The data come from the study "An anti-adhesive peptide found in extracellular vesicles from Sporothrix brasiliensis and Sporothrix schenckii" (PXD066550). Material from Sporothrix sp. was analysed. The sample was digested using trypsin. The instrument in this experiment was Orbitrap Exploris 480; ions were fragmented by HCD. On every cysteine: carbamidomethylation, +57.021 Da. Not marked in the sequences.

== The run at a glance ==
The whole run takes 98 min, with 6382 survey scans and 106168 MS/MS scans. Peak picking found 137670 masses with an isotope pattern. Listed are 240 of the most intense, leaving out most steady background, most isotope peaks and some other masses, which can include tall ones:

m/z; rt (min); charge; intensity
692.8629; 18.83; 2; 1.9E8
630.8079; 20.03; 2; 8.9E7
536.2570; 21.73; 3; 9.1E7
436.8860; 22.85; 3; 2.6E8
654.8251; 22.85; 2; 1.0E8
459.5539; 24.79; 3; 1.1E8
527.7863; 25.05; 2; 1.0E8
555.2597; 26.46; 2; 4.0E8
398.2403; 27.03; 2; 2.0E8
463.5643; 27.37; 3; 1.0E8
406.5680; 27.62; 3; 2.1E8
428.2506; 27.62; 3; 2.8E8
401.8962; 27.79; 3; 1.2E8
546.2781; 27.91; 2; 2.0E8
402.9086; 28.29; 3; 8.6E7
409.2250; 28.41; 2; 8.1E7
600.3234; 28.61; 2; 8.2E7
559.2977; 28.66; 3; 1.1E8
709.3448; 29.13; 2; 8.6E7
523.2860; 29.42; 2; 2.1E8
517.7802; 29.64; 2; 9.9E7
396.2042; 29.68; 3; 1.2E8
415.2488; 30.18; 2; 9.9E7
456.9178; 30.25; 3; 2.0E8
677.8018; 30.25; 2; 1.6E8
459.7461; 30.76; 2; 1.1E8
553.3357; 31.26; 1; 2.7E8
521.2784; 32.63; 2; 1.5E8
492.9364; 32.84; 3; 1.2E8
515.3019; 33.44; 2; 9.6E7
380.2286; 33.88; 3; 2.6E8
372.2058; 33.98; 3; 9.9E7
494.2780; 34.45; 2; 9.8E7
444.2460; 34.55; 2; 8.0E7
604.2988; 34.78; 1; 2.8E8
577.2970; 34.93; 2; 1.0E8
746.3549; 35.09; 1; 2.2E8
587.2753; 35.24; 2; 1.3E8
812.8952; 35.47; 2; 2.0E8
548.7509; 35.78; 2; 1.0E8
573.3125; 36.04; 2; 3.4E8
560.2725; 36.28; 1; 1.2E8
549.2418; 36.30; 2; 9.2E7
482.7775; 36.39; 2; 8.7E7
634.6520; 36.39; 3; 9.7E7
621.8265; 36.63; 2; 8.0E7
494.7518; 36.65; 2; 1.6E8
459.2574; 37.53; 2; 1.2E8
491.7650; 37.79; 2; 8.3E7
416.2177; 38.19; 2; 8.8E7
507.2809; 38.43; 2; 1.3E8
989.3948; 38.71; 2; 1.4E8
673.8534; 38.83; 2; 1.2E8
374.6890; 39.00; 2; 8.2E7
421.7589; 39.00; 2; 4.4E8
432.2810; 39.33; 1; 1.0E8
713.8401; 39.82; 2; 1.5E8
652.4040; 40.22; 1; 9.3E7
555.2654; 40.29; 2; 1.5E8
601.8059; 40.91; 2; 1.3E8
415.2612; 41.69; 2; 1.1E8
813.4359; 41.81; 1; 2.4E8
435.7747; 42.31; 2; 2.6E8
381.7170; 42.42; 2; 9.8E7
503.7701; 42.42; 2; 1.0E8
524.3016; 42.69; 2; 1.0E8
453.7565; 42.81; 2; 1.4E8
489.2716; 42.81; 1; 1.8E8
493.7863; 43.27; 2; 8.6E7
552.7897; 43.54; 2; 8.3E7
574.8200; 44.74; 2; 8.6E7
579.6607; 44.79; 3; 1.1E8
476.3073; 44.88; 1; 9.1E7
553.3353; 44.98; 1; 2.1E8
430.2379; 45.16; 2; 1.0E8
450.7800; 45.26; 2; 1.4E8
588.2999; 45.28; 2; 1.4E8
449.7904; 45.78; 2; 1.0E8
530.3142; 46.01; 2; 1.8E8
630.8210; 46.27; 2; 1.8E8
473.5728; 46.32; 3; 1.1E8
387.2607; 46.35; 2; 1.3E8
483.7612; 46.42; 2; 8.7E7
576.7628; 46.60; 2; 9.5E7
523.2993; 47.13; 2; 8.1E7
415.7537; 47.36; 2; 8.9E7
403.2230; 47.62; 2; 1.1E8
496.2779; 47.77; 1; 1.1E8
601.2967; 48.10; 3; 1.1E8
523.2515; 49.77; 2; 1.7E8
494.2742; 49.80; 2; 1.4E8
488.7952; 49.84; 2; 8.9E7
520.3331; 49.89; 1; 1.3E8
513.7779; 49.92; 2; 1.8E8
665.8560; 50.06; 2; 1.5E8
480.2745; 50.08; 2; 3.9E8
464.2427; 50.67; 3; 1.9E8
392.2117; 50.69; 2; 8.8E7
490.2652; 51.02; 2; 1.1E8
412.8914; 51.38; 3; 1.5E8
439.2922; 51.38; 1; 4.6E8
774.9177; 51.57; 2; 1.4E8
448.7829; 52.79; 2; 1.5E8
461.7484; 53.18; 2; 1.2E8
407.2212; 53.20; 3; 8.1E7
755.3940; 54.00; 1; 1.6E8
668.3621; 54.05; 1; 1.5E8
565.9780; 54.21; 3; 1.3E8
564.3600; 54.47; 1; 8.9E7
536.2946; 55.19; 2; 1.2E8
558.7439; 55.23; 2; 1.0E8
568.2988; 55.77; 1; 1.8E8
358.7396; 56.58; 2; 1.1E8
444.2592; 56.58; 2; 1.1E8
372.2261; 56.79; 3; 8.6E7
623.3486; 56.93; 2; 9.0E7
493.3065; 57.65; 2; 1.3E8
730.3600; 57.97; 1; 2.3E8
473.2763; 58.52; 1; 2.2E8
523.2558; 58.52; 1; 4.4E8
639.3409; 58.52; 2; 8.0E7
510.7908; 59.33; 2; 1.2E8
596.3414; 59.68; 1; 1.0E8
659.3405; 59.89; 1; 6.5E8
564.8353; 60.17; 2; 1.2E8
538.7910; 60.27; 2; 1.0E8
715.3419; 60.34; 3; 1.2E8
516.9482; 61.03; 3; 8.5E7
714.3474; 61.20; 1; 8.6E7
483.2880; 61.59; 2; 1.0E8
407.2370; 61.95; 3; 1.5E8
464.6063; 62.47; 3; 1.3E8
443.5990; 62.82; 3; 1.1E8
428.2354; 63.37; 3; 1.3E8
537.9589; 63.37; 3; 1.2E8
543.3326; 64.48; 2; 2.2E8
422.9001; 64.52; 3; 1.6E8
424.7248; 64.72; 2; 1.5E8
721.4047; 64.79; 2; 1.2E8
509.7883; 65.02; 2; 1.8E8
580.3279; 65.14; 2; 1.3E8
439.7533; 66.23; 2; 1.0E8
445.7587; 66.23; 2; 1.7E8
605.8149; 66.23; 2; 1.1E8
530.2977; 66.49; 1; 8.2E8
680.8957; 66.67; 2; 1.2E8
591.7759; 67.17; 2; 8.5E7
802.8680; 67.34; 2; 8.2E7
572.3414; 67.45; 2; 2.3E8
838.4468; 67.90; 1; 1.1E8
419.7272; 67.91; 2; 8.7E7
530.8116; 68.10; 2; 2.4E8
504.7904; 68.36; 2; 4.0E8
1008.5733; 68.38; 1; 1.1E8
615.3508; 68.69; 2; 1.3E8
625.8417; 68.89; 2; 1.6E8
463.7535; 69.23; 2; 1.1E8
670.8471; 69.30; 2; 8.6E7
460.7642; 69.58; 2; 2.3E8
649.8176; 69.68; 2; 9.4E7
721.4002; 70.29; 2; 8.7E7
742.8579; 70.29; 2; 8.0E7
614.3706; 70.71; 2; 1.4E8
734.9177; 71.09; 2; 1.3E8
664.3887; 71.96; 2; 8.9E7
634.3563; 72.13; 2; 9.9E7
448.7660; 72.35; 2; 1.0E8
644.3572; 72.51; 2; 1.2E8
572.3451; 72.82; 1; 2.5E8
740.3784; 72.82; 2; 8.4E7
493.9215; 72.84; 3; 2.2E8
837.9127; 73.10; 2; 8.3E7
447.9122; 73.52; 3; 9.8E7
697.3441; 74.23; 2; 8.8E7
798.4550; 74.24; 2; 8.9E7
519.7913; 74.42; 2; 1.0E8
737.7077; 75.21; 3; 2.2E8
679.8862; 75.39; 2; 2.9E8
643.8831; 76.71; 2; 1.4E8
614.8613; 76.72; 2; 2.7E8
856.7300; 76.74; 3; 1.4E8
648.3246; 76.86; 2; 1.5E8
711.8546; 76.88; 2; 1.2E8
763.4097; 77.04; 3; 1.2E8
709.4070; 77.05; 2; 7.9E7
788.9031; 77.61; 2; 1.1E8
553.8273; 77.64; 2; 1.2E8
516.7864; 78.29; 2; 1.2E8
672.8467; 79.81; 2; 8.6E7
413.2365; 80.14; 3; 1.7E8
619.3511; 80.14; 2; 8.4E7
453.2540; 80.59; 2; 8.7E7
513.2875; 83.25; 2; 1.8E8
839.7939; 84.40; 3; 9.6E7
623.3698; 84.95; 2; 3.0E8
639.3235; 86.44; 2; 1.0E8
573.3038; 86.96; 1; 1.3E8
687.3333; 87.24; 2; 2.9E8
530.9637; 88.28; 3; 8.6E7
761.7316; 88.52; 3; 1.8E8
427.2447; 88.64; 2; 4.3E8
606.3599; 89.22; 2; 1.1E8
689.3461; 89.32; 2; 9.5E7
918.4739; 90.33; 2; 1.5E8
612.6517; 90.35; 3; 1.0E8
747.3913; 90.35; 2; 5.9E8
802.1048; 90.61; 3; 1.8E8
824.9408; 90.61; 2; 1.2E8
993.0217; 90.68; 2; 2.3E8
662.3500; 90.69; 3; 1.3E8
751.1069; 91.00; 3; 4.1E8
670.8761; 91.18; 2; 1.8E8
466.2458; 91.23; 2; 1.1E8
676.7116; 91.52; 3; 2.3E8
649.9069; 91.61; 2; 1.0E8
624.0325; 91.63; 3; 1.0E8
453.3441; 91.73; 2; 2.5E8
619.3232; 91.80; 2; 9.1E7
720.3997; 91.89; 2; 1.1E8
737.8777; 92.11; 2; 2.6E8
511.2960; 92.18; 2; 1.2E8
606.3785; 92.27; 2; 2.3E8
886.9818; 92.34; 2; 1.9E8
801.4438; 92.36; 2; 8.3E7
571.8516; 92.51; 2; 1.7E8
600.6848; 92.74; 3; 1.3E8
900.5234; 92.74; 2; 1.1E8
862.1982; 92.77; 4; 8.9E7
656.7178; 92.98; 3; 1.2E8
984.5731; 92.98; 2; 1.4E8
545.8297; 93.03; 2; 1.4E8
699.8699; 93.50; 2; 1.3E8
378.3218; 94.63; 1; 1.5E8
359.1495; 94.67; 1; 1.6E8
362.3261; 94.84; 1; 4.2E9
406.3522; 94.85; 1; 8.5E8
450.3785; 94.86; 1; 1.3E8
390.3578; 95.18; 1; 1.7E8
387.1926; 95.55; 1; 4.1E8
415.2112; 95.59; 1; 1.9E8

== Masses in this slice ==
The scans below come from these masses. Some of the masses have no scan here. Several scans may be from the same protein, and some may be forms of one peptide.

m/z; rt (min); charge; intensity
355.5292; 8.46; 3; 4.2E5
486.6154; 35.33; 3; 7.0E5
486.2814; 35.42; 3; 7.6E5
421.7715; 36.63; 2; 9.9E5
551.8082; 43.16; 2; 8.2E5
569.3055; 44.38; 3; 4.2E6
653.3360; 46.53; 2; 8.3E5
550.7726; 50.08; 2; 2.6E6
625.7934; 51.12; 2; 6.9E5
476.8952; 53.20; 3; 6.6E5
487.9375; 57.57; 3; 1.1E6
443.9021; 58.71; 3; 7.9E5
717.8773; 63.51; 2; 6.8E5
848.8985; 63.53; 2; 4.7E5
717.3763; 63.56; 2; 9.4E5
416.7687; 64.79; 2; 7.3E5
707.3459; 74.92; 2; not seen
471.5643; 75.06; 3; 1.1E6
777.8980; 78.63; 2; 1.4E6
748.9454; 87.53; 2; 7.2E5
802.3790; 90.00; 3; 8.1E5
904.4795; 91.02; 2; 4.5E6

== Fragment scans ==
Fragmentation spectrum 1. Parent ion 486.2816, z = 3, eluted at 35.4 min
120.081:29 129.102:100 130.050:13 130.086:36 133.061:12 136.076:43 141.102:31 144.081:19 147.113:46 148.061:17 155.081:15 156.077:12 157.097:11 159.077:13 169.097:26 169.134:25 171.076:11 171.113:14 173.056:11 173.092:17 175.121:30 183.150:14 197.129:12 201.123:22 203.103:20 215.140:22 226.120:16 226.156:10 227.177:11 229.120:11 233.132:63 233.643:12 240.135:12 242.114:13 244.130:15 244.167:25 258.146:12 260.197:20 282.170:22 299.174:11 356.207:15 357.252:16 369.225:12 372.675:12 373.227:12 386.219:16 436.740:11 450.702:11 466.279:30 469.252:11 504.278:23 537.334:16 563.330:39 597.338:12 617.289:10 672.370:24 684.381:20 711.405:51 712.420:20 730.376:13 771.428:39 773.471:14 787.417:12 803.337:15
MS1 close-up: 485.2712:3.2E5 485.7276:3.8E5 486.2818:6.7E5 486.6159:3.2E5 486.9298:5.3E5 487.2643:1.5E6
Identified fragments:
175.121 y1
369.225 y3
466.279 y4
233.643 y4^2
563.330 y5
282.170 y5^2
773.471 y7
672.370 y13^2
171.113 b2
Top candidate: IGEANKAPLPPPPR
Certainty: 90%

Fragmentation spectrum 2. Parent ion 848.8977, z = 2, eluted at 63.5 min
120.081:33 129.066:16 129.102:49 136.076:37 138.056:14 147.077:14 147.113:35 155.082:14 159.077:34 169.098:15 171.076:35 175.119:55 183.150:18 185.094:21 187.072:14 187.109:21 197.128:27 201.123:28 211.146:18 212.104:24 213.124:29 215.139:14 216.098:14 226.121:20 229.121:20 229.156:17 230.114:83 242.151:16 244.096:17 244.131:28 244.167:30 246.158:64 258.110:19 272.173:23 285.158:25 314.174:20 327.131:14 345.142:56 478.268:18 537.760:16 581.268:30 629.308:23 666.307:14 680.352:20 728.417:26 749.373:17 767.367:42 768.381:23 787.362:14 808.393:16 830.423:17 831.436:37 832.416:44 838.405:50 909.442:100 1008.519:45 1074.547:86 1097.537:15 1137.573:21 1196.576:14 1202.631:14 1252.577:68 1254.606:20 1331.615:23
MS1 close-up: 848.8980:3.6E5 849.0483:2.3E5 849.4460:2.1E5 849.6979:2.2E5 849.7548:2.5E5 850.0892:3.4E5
Identified fragments:
175.119 y1
246.158 y2
581.268 y5
767.367 y7
838.405 y8
909.442 y9
1008.519 y10
1137.573 y11
1252.577 y12
159.077 b2
230.114 b3
345.142 b4
787.362 b8
212.104 b3-H2O
327.131 b4-H2O
226.121 internal SVG-H2O
242.151 internal VAA
244.096 internal GAD
244.131 internal SVG
136.076 imm Y
Top candidate: TGADVDEVAASVGYDAR as its M+1 isotope
Certainty: 99%

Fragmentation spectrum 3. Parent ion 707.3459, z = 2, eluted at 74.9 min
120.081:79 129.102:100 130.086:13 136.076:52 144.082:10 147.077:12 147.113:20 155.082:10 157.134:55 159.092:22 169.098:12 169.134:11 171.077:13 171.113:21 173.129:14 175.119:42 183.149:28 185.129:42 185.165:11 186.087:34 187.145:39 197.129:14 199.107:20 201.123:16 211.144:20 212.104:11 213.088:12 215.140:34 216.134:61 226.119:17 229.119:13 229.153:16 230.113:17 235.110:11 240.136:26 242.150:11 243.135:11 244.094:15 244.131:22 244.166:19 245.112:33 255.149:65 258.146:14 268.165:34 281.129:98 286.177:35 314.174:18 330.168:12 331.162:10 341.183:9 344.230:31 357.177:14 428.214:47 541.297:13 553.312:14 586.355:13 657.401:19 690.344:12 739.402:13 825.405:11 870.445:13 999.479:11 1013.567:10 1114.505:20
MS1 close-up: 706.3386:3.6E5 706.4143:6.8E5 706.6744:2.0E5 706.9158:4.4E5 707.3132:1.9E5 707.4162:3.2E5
Identified fragments:
175.119 y1
553.312 y4
739.402 y5
870.445 y6
999.479 y7
1114.505 y8
186.087 b2
159.092 imm W
Top candidate: ANIDEMWQHLR as its M+1 isotope
Certainty: 85%

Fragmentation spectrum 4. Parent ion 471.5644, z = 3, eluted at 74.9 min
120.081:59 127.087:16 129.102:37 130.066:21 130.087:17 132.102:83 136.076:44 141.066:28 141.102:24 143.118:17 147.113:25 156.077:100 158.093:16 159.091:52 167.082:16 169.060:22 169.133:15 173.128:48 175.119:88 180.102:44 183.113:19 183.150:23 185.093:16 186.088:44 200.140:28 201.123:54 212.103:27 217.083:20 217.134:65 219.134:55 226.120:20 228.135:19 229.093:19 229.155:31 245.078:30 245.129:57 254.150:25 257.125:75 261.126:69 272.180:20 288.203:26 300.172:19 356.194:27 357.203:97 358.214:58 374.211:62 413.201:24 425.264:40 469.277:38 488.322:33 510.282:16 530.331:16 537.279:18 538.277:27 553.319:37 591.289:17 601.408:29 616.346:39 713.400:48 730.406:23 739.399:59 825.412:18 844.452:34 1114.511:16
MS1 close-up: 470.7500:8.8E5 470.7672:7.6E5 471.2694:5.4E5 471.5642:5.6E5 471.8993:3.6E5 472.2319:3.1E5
Identified fragments:
175.119 y1
288.203 y2
425.264 y3
553.319 y4
739.399 y5
1114.511 y8
186.088 b2
169.060 b2-NH3
158.093 a2
159.091 imm W
Top candidate: ANIDEMWQHLR
Certainty: 99%

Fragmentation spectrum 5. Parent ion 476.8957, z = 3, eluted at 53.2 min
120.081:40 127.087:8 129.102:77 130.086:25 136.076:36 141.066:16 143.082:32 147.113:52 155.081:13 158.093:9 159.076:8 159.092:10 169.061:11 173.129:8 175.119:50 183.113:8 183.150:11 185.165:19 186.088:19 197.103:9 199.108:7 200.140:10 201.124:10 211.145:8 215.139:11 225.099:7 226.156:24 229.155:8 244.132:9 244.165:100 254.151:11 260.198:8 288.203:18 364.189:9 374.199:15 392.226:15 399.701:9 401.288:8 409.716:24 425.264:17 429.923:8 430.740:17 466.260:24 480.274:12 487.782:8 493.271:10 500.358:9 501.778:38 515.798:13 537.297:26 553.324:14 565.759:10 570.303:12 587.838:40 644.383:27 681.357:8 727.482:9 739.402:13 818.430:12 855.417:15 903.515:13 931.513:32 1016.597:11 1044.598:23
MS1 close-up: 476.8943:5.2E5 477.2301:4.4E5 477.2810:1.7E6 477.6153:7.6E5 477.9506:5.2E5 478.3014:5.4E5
Against scan 4, the neutral mass is about 15.99 Da heavier. Shared peaks include that scan's b2, y1, y2, y3, y4 and y5.
Identified fragments:
175.119 y1
288.203 y2
425.264 y3
553.324 y4
739.402 y5
565.759 y8^2
186.088 b2
169.061 b2-NH3
158.093 a2
159.092 imm W
Top candidate: ANIDEM[+15.9949]WQHLR
Certainty: 90%

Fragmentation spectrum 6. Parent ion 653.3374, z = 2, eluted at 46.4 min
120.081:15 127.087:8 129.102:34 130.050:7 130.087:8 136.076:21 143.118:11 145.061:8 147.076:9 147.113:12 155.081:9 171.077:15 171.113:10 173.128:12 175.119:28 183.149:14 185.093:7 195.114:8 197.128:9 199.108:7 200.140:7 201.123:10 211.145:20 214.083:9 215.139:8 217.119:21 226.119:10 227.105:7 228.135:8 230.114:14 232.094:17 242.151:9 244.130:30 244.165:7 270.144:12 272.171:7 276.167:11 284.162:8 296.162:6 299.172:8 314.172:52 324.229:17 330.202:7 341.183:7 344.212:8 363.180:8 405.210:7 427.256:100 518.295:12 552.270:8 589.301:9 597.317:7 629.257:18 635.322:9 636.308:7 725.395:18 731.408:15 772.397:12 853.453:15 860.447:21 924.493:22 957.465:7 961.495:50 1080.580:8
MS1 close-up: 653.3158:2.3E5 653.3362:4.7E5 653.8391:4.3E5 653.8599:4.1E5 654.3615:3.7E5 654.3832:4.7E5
Identified fragments:
175.119 y1
276.167 y2
405.210 y3
518.295 y4
731.408 y6
860.447 y7
961.495 y8
145.061 b2
232.094 b3
214.083 b3-H2O
Top candidate: SGSITENVIETR
Certainty: 99%

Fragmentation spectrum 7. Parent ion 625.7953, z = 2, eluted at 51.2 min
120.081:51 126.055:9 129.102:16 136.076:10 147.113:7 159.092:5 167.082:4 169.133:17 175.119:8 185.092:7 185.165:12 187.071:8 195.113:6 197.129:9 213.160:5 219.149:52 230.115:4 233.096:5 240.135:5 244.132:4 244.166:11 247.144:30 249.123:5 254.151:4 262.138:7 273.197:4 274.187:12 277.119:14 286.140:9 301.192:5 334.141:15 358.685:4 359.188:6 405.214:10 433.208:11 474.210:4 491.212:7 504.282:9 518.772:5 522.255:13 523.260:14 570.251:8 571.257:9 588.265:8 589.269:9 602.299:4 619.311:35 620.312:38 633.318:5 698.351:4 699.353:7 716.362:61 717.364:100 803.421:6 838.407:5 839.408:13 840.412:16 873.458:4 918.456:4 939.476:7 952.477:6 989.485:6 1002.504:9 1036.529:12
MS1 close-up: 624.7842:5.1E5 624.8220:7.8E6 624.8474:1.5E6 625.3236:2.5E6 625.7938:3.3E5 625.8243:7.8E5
Identified fragments:
175.119 y1
504.282 y4
633.318 y5
803.421 y7
918.456 y8
989.485 y9
233.096 a2
Top candidate: EMADGLEITDR as its M+1 isotope
Certainty: 65%

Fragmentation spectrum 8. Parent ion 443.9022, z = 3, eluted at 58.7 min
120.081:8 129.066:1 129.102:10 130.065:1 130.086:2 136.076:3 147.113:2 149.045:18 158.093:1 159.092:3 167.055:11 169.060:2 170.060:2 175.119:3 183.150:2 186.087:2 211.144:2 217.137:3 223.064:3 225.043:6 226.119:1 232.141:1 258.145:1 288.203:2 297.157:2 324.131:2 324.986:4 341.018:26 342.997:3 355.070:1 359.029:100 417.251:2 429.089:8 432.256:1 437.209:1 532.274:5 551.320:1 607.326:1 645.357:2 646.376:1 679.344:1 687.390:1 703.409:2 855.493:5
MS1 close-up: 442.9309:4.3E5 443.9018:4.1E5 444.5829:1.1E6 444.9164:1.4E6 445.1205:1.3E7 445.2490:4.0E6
Identified fragments:
147.113 y1
129.102 y1-H2O
130.086 y1-NH3
258.145 y2-H2O
217.137 a2
Top candidate: MIMTHVDLIEK
Certainty: 60%

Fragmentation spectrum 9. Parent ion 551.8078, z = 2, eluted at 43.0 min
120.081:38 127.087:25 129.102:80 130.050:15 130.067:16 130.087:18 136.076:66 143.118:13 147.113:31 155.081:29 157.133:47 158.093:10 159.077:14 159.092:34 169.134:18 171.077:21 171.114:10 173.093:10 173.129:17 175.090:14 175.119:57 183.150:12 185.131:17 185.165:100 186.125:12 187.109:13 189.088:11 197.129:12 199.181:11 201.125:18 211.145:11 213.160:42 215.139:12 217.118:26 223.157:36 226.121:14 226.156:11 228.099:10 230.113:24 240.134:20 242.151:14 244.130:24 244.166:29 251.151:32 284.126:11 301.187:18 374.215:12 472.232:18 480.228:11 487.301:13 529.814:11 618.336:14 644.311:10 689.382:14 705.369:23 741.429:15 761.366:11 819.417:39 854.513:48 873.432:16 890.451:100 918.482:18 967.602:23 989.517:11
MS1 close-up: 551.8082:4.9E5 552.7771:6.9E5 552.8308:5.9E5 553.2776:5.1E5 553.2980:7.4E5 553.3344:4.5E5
Identified fragments:
175.119 y1
374.215 y3
487.301 y4
618.336 y5
705.369 y6
819.417 y7
890.451 y8
989.517 y9
213.160 b2
158.093 y1-NH3
873.432 y8-NH3
185.165 a2
Top candidate: LVANSMLAQR
Certainty: 99%

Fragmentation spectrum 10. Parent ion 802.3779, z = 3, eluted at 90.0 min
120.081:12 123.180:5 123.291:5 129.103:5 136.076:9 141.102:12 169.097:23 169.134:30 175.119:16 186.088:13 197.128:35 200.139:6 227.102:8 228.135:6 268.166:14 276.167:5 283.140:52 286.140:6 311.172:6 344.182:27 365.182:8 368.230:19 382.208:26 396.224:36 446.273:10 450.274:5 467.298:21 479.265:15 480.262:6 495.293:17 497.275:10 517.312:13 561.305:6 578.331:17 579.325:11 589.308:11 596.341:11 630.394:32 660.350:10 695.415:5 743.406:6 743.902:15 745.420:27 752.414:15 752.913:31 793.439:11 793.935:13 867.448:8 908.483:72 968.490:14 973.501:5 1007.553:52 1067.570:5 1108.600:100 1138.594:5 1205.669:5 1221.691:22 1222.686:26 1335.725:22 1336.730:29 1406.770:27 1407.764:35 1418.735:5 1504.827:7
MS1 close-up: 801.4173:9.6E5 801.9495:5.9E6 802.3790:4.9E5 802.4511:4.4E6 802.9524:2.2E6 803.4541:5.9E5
Identified fragments:
175.119 y1
867.448 y8
968.490 y9
1067.570 y10
1138.594 y11
186.088 b3
120.081 imm F
Top candidate: GAGAGSATDMTAFEAVTGEVAQHAR
Certainty: 90%

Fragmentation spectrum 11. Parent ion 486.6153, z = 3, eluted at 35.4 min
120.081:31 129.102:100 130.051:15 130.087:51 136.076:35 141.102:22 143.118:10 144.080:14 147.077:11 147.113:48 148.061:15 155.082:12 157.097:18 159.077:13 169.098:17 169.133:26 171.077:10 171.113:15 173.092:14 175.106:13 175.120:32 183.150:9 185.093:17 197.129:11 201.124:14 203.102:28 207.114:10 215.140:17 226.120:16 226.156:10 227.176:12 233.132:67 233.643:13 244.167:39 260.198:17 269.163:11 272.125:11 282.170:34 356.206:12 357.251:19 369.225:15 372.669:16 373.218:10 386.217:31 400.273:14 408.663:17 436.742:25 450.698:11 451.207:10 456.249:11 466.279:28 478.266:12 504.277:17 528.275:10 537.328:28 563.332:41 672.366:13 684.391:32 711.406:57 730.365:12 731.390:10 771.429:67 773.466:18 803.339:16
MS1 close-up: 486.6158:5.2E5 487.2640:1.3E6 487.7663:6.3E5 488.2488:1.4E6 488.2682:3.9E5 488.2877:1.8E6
Identified fragments:
175.120 y1
369.225 y3
466.279 y4
233.643 y4^2
563.332 y5
282.170 y5^2
773.466 y7
171.113 b2
143.118 a2
Top candidate: IGEANKAPLPPPPR as its M+1 isotope
Certainty: 99%

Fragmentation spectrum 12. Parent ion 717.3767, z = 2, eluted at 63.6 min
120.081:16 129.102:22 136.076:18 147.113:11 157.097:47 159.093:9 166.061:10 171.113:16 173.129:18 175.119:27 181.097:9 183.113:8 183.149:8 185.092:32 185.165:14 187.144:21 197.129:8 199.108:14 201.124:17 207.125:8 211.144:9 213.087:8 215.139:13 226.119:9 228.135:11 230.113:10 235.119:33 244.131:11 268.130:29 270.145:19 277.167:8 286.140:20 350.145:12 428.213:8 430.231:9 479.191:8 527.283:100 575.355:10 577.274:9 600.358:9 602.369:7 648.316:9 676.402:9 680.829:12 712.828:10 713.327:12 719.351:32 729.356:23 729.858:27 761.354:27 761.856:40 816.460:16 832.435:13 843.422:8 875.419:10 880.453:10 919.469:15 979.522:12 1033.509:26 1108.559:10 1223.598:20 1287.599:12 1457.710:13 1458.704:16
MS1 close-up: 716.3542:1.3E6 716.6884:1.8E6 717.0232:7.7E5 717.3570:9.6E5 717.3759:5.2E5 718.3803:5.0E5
Identified fragments:
175.119 y1
577.274 y4
648.316 y5
719.351 y6
832.435 y7
919.469 y8
1033.509 y9
201.124 b2
183.113 b2-H2O
270.145 b3-H2O
173.129 a2
Top candidate: ISSINSIAAICER
Certainty: 99%

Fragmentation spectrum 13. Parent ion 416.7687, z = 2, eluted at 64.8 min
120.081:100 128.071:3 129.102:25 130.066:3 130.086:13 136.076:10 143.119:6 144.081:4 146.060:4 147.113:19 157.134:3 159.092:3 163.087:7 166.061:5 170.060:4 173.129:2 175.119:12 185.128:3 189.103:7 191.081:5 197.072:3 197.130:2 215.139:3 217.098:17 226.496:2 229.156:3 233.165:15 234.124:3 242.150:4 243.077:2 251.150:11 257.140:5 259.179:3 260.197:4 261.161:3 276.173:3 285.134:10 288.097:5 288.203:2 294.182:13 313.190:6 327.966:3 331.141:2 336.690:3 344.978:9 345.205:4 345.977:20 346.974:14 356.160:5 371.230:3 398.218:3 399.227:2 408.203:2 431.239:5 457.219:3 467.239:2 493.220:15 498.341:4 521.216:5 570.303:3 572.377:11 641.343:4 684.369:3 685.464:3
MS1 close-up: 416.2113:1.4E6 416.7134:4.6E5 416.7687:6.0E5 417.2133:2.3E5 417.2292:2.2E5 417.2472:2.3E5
Identified fragments:
147.113 y1
260.197 y2
572.377 y5
685.464 y6
261.161 b2
129.102 y1-H2O
130.086 y1-NH3
371.230 y3-NH3
233.165 a2
313.190 internal ALQ
120.081 imm F
Top candidate: FLALQIK
Certainty: 80%

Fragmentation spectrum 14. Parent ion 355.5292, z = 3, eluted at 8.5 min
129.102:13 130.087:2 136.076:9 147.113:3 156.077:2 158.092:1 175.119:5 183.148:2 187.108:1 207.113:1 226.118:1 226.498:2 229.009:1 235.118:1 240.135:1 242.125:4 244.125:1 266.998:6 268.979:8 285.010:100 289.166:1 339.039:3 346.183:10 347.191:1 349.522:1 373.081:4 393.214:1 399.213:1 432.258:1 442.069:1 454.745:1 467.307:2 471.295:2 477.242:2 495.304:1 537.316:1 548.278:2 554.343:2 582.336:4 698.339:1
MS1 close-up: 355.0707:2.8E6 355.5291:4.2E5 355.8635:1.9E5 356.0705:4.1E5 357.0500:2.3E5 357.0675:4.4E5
Identified fragments:
175.119 y1
289.166 y3
346.183 y4
242.125 y5^2
698.339 y8
454.745 y10^2
495.304 b5
582.336 b6
158.092 y1-NH3
467.307 a5
554.343 a6
349.522 precursor-H2O^3
Top candidate: RPLGASHGGGR
Certainty: 90%

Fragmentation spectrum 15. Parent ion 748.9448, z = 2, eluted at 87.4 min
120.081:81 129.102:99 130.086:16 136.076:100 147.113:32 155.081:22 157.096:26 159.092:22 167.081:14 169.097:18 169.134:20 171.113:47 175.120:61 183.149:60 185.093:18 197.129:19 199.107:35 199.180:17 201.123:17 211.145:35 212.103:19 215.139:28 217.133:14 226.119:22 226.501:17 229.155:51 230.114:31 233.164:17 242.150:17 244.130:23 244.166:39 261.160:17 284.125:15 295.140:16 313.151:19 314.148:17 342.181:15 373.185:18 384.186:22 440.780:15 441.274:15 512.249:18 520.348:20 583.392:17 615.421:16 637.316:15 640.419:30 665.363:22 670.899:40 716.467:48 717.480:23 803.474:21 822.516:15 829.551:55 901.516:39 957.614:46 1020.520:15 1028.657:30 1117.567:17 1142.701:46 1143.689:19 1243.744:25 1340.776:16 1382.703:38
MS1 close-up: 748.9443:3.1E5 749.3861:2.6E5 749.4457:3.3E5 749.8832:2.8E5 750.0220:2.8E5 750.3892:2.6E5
Identified fragments:
175.120 y1
615.421 y5
716.467 y6
829.551 y7
957.614 y8
1028.657 y9
1142.701 y10
1243.744 y11
1340.776 y12
670.899 y12^2
157.096 b2
129.102 a2
295.140 internal PTN-H2O
313.151 internal PTN
314.148 internal NAQ
384.186 internal PTNA
512.249 internal PTNAQ
Top candidate: GVPTNAQLTLTLLR
Certainty: 99%

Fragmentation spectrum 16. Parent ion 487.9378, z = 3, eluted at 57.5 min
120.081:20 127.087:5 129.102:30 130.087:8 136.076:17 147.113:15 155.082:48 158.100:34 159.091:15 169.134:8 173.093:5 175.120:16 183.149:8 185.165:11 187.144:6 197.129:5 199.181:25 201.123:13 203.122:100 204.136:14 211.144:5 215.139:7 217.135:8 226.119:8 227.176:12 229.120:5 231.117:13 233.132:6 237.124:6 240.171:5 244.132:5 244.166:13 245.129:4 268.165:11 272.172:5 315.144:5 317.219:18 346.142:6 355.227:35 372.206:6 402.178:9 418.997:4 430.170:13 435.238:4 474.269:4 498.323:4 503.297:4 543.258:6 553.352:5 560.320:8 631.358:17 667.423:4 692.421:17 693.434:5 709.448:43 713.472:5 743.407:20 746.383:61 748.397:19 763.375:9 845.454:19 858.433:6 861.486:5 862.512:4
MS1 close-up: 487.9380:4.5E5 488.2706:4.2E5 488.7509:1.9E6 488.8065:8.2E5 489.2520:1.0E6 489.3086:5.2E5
Identified fragments:
175.120 y1
743.407 y6
372.206 y6^2
858.433 y7
227.176 b2
199.181 a2
136.076 imm Y
Top candidate: ILITYDPDDKIR
Certainty: 90%
Further peaks fit a co-eluting peptide: MVDAGWLGK [z=2] - y1 147.113, y2 204.136, b2 231.117, y3 317.219, b3 346.142, y4 503.297, y5 560.320, y6 631.358, y7 746.383, y8 845.454

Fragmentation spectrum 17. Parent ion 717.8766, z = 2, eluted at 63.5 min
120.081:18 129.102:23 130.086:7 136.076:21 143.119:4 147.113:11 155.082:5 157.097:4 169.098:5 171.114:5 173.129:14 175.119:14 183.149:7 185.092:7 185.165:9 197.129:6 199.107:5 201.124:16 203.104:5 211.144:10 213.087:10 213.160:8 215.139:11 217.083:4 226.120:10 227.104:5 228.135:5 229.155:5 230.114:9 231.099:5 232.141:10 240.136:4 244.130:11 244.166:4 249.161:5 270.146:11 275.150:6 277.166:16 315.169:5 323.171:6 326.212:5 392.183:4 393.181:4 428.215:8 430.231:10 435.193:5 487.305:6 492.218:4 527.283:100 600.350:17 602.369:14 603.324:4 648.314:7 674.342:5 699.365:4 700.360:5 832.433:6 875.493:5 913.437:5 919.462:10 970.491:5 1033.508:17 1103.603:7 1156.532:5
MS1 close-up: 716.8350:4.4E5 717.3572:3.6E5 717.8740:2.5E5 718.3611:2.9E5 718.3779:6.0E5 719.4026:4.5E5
Identified fragments:
175.119 y1
648.314 y5
832.433 y7
919.462 y8
1033.508 y9
201.124 b2
270.146 b3-H2O
173.129 a2
Top candidate: ISSINSIAAICER as its M+1 isotope
Certainty: 99%

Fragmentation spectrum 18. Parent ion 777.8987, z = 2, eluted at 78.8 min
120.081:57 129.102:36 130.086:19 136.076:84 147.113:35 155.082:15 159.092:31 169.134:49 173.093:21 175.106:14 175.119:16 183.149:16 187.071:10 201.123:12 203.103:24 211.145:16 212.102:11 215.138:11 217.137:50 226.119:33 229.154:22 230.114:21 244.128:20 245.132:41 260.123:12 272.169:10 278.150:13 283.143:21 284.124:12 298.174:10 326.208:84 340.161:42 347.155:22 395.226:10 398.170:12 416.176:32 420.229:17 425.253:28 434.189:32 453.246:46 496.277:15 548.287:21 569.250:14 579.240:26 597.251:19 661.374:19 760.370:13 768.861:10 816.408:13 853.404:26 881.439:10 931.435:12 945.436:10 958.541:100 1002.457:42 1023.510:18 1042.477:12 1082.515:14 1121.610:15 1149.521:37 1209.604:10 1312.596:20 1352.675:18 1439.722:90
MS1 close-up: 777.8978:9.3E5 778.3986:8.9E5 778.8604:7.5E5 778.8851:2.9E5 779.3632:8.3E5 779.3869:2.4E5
Identified fragments:
147.113 y1
881.439 y7
1082.515 y9
173.093 b2
129.102 y1-H2O
130.086 y1-NH3
155.082 b2-H2O
1042.477 b9-H2O
136.076 imm Y
159.092 imm W
Top candidate: TALWNSQMQALYK as its M+1 isotope
Certainty: 45%

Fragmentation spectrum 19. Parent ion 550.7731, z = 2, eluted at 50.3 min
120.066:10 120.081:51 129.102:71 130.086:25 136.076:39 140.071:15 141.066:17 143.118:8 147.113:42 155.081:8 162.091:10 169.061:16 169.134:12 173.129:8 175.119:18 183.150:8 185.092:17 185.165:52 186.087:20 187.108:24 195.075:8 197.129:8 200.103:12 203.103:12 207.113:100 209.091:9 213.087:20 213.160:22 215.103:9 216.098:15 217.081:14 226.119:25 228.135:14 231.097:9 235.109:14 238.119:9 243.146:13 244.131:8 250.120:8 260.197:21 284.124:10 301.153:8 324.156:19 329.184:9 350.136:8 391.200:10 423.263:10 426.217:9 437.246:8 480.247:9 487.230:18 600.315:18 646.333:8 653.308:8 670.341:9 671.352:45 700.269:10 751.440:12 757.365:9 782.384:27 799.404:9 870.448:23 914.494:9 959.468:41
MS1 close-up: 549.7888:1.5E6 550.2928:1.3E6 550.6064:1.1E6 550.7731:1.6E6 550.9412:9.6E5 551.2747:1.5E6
Identified fragments:
175.119 y1
757.365 y6
870.448 y7
231.097 b2
213.087 b2-H2O
203.103 a2
120.081 imm F
136.076 imm Y
Top candidate: ETINYFASR
Certainty: 95%

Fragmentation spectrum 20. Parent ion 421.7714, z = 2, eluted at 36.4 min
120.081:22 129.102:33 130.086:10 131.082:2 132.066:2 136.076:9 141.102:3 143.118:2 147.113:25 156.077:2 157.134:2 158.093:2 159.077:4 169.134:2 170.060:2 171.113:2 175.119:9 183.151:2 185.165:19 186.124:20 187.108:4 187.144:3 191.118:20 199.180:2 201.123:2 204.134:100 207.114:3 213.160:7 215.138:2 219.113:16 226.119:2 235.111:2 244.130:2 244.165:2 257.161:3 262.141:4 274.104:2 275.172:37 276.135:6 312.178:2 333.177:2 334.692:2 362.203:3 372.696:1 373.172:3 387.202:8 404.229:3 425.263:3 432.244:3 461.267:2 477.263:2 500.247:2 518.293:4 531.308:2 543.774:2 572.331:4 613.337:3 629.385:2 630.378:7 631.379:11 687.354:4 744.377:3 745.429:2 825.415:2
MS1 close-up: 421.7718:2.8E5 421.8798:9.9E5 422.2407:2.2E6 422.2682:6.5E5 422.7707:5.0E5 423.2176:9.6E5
Identified fragments:
147.113 y1
333.177 y3
432.244 y4
531.308 y5
630.378 y6
213.160 b2
129.102 y1-H2O
130.086 y1-NH3
185.165 a2
Top candidate: VLVVVGEK
Certainty: 80%

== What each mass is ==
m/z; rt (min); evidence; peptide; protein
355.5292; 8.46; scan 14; RPLGASHGGGR; FAD/NAD(P)-binding domain-containing protein (A0ABP0CGE2)
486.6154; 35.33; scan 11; IGEANKAPLPPPPR as its M+1 isotope; Uncharacterized protein (A0ABP0DHD5)
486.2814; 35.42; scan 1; IGEANKAPLPPPPR; Uncharacterized protein (A0ABP0DHD5)
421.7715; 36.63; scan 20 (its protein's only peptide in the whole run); VLVVVGEK (uncertain); AB hydrolase-1 domain-containing protein (A0ABP0BNN0), if the peptide is right (rests on one peptide)
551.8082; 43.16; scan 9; LVANSMLAQR; UDP-glucose 6-dehydrogenase (A0ABP0CPN0)
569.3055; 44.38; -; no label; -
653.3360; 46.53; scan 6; SGSITENVIETR; MAM3
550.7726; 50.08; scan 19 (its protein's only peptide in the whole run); ETINYFASR; EXO84 (rests on one peptide)
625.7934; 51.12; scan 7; EMADGLEITDR as its M+1 isotope (uncertain); Uncharacterized protein (A0ABP0DHD5), if the peptide is right
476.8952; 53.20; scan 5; ANIDEM[+15.9949]WQHLR; MAM3
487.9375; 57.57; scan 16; ILITYDPDDKIR; MAM3
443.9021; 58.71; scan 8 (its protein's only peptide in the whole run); MIMTHVDLIEK (uncertain); RPB10, if the peptide is right (rests on one peptide)
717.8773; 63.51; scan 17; ISSINSIAAICER as its M+1 isotope; UDP-glucose 6-dehydrogenase (A0ABP0CPN0)
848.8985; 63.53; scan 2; TGADVDEVAASVGYDAR as its M+1 isotope; UDP-glucose 6-dehydrogenase (A0ABP0CPN0)
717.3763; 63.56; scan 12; ISSINSIAAICER; UDP-glucose 6-dehydrogenase (A0ABP0CPN0)
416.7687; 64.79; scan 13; FLALQIK (uncertain); FAD/NAD(P)-binding domain-containing protein (A0ABP0CGE2), if the peptide is right
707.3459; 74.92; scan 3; ANIDEMWQHLR as its M+1 isotope; MAM3
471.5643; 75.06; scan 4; ANIDEMWQHLR; MAM3
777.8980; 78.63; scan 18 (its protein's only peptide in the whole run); TALWNSQMQALYK as its M+1 isotope (only a guess); EXO84, if the peptide is right (rests on one peptide)
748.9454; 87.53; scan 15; GVPTNAQLTLTLLR; Uncharacterized protein (A0ABP0DHD5)
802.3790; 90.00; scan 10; GAGAGSATDMTAFEAVTGEVAQHAR; UDP-glucose 6-dehydrogenase (A0ABP0CPN0)
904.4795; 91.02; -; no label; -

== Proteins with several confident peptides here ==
- Scans 1, 11 and 15: 2 peptides of Uncharacterized protein (SEPCBS119000_002085, A0ABP0DHD5, Sporothrix epigloea). These scans cover residues 475-502 of its 736 residues. Scan 7 may belong here too.
- Scans 2, 9, 10, 12 and 17: 4 peptides of UDP-glucose 6-dehydrogenase (SEUCBS140593_008635, A0ABP0CPN0, Sporothrix eucalyptigena). These scans cover residues 168-192 and 291-330 of its 646 residues.
- Scans 3, 4, 5, 6 and 16: 3 peptides of Cell agglutination protein Mam3 (MAM3, A0ABP0BU17, Sporothrix eucalyptigena). These scans cover residues 334-345, 525-535 and 719-730 of its 856 residues.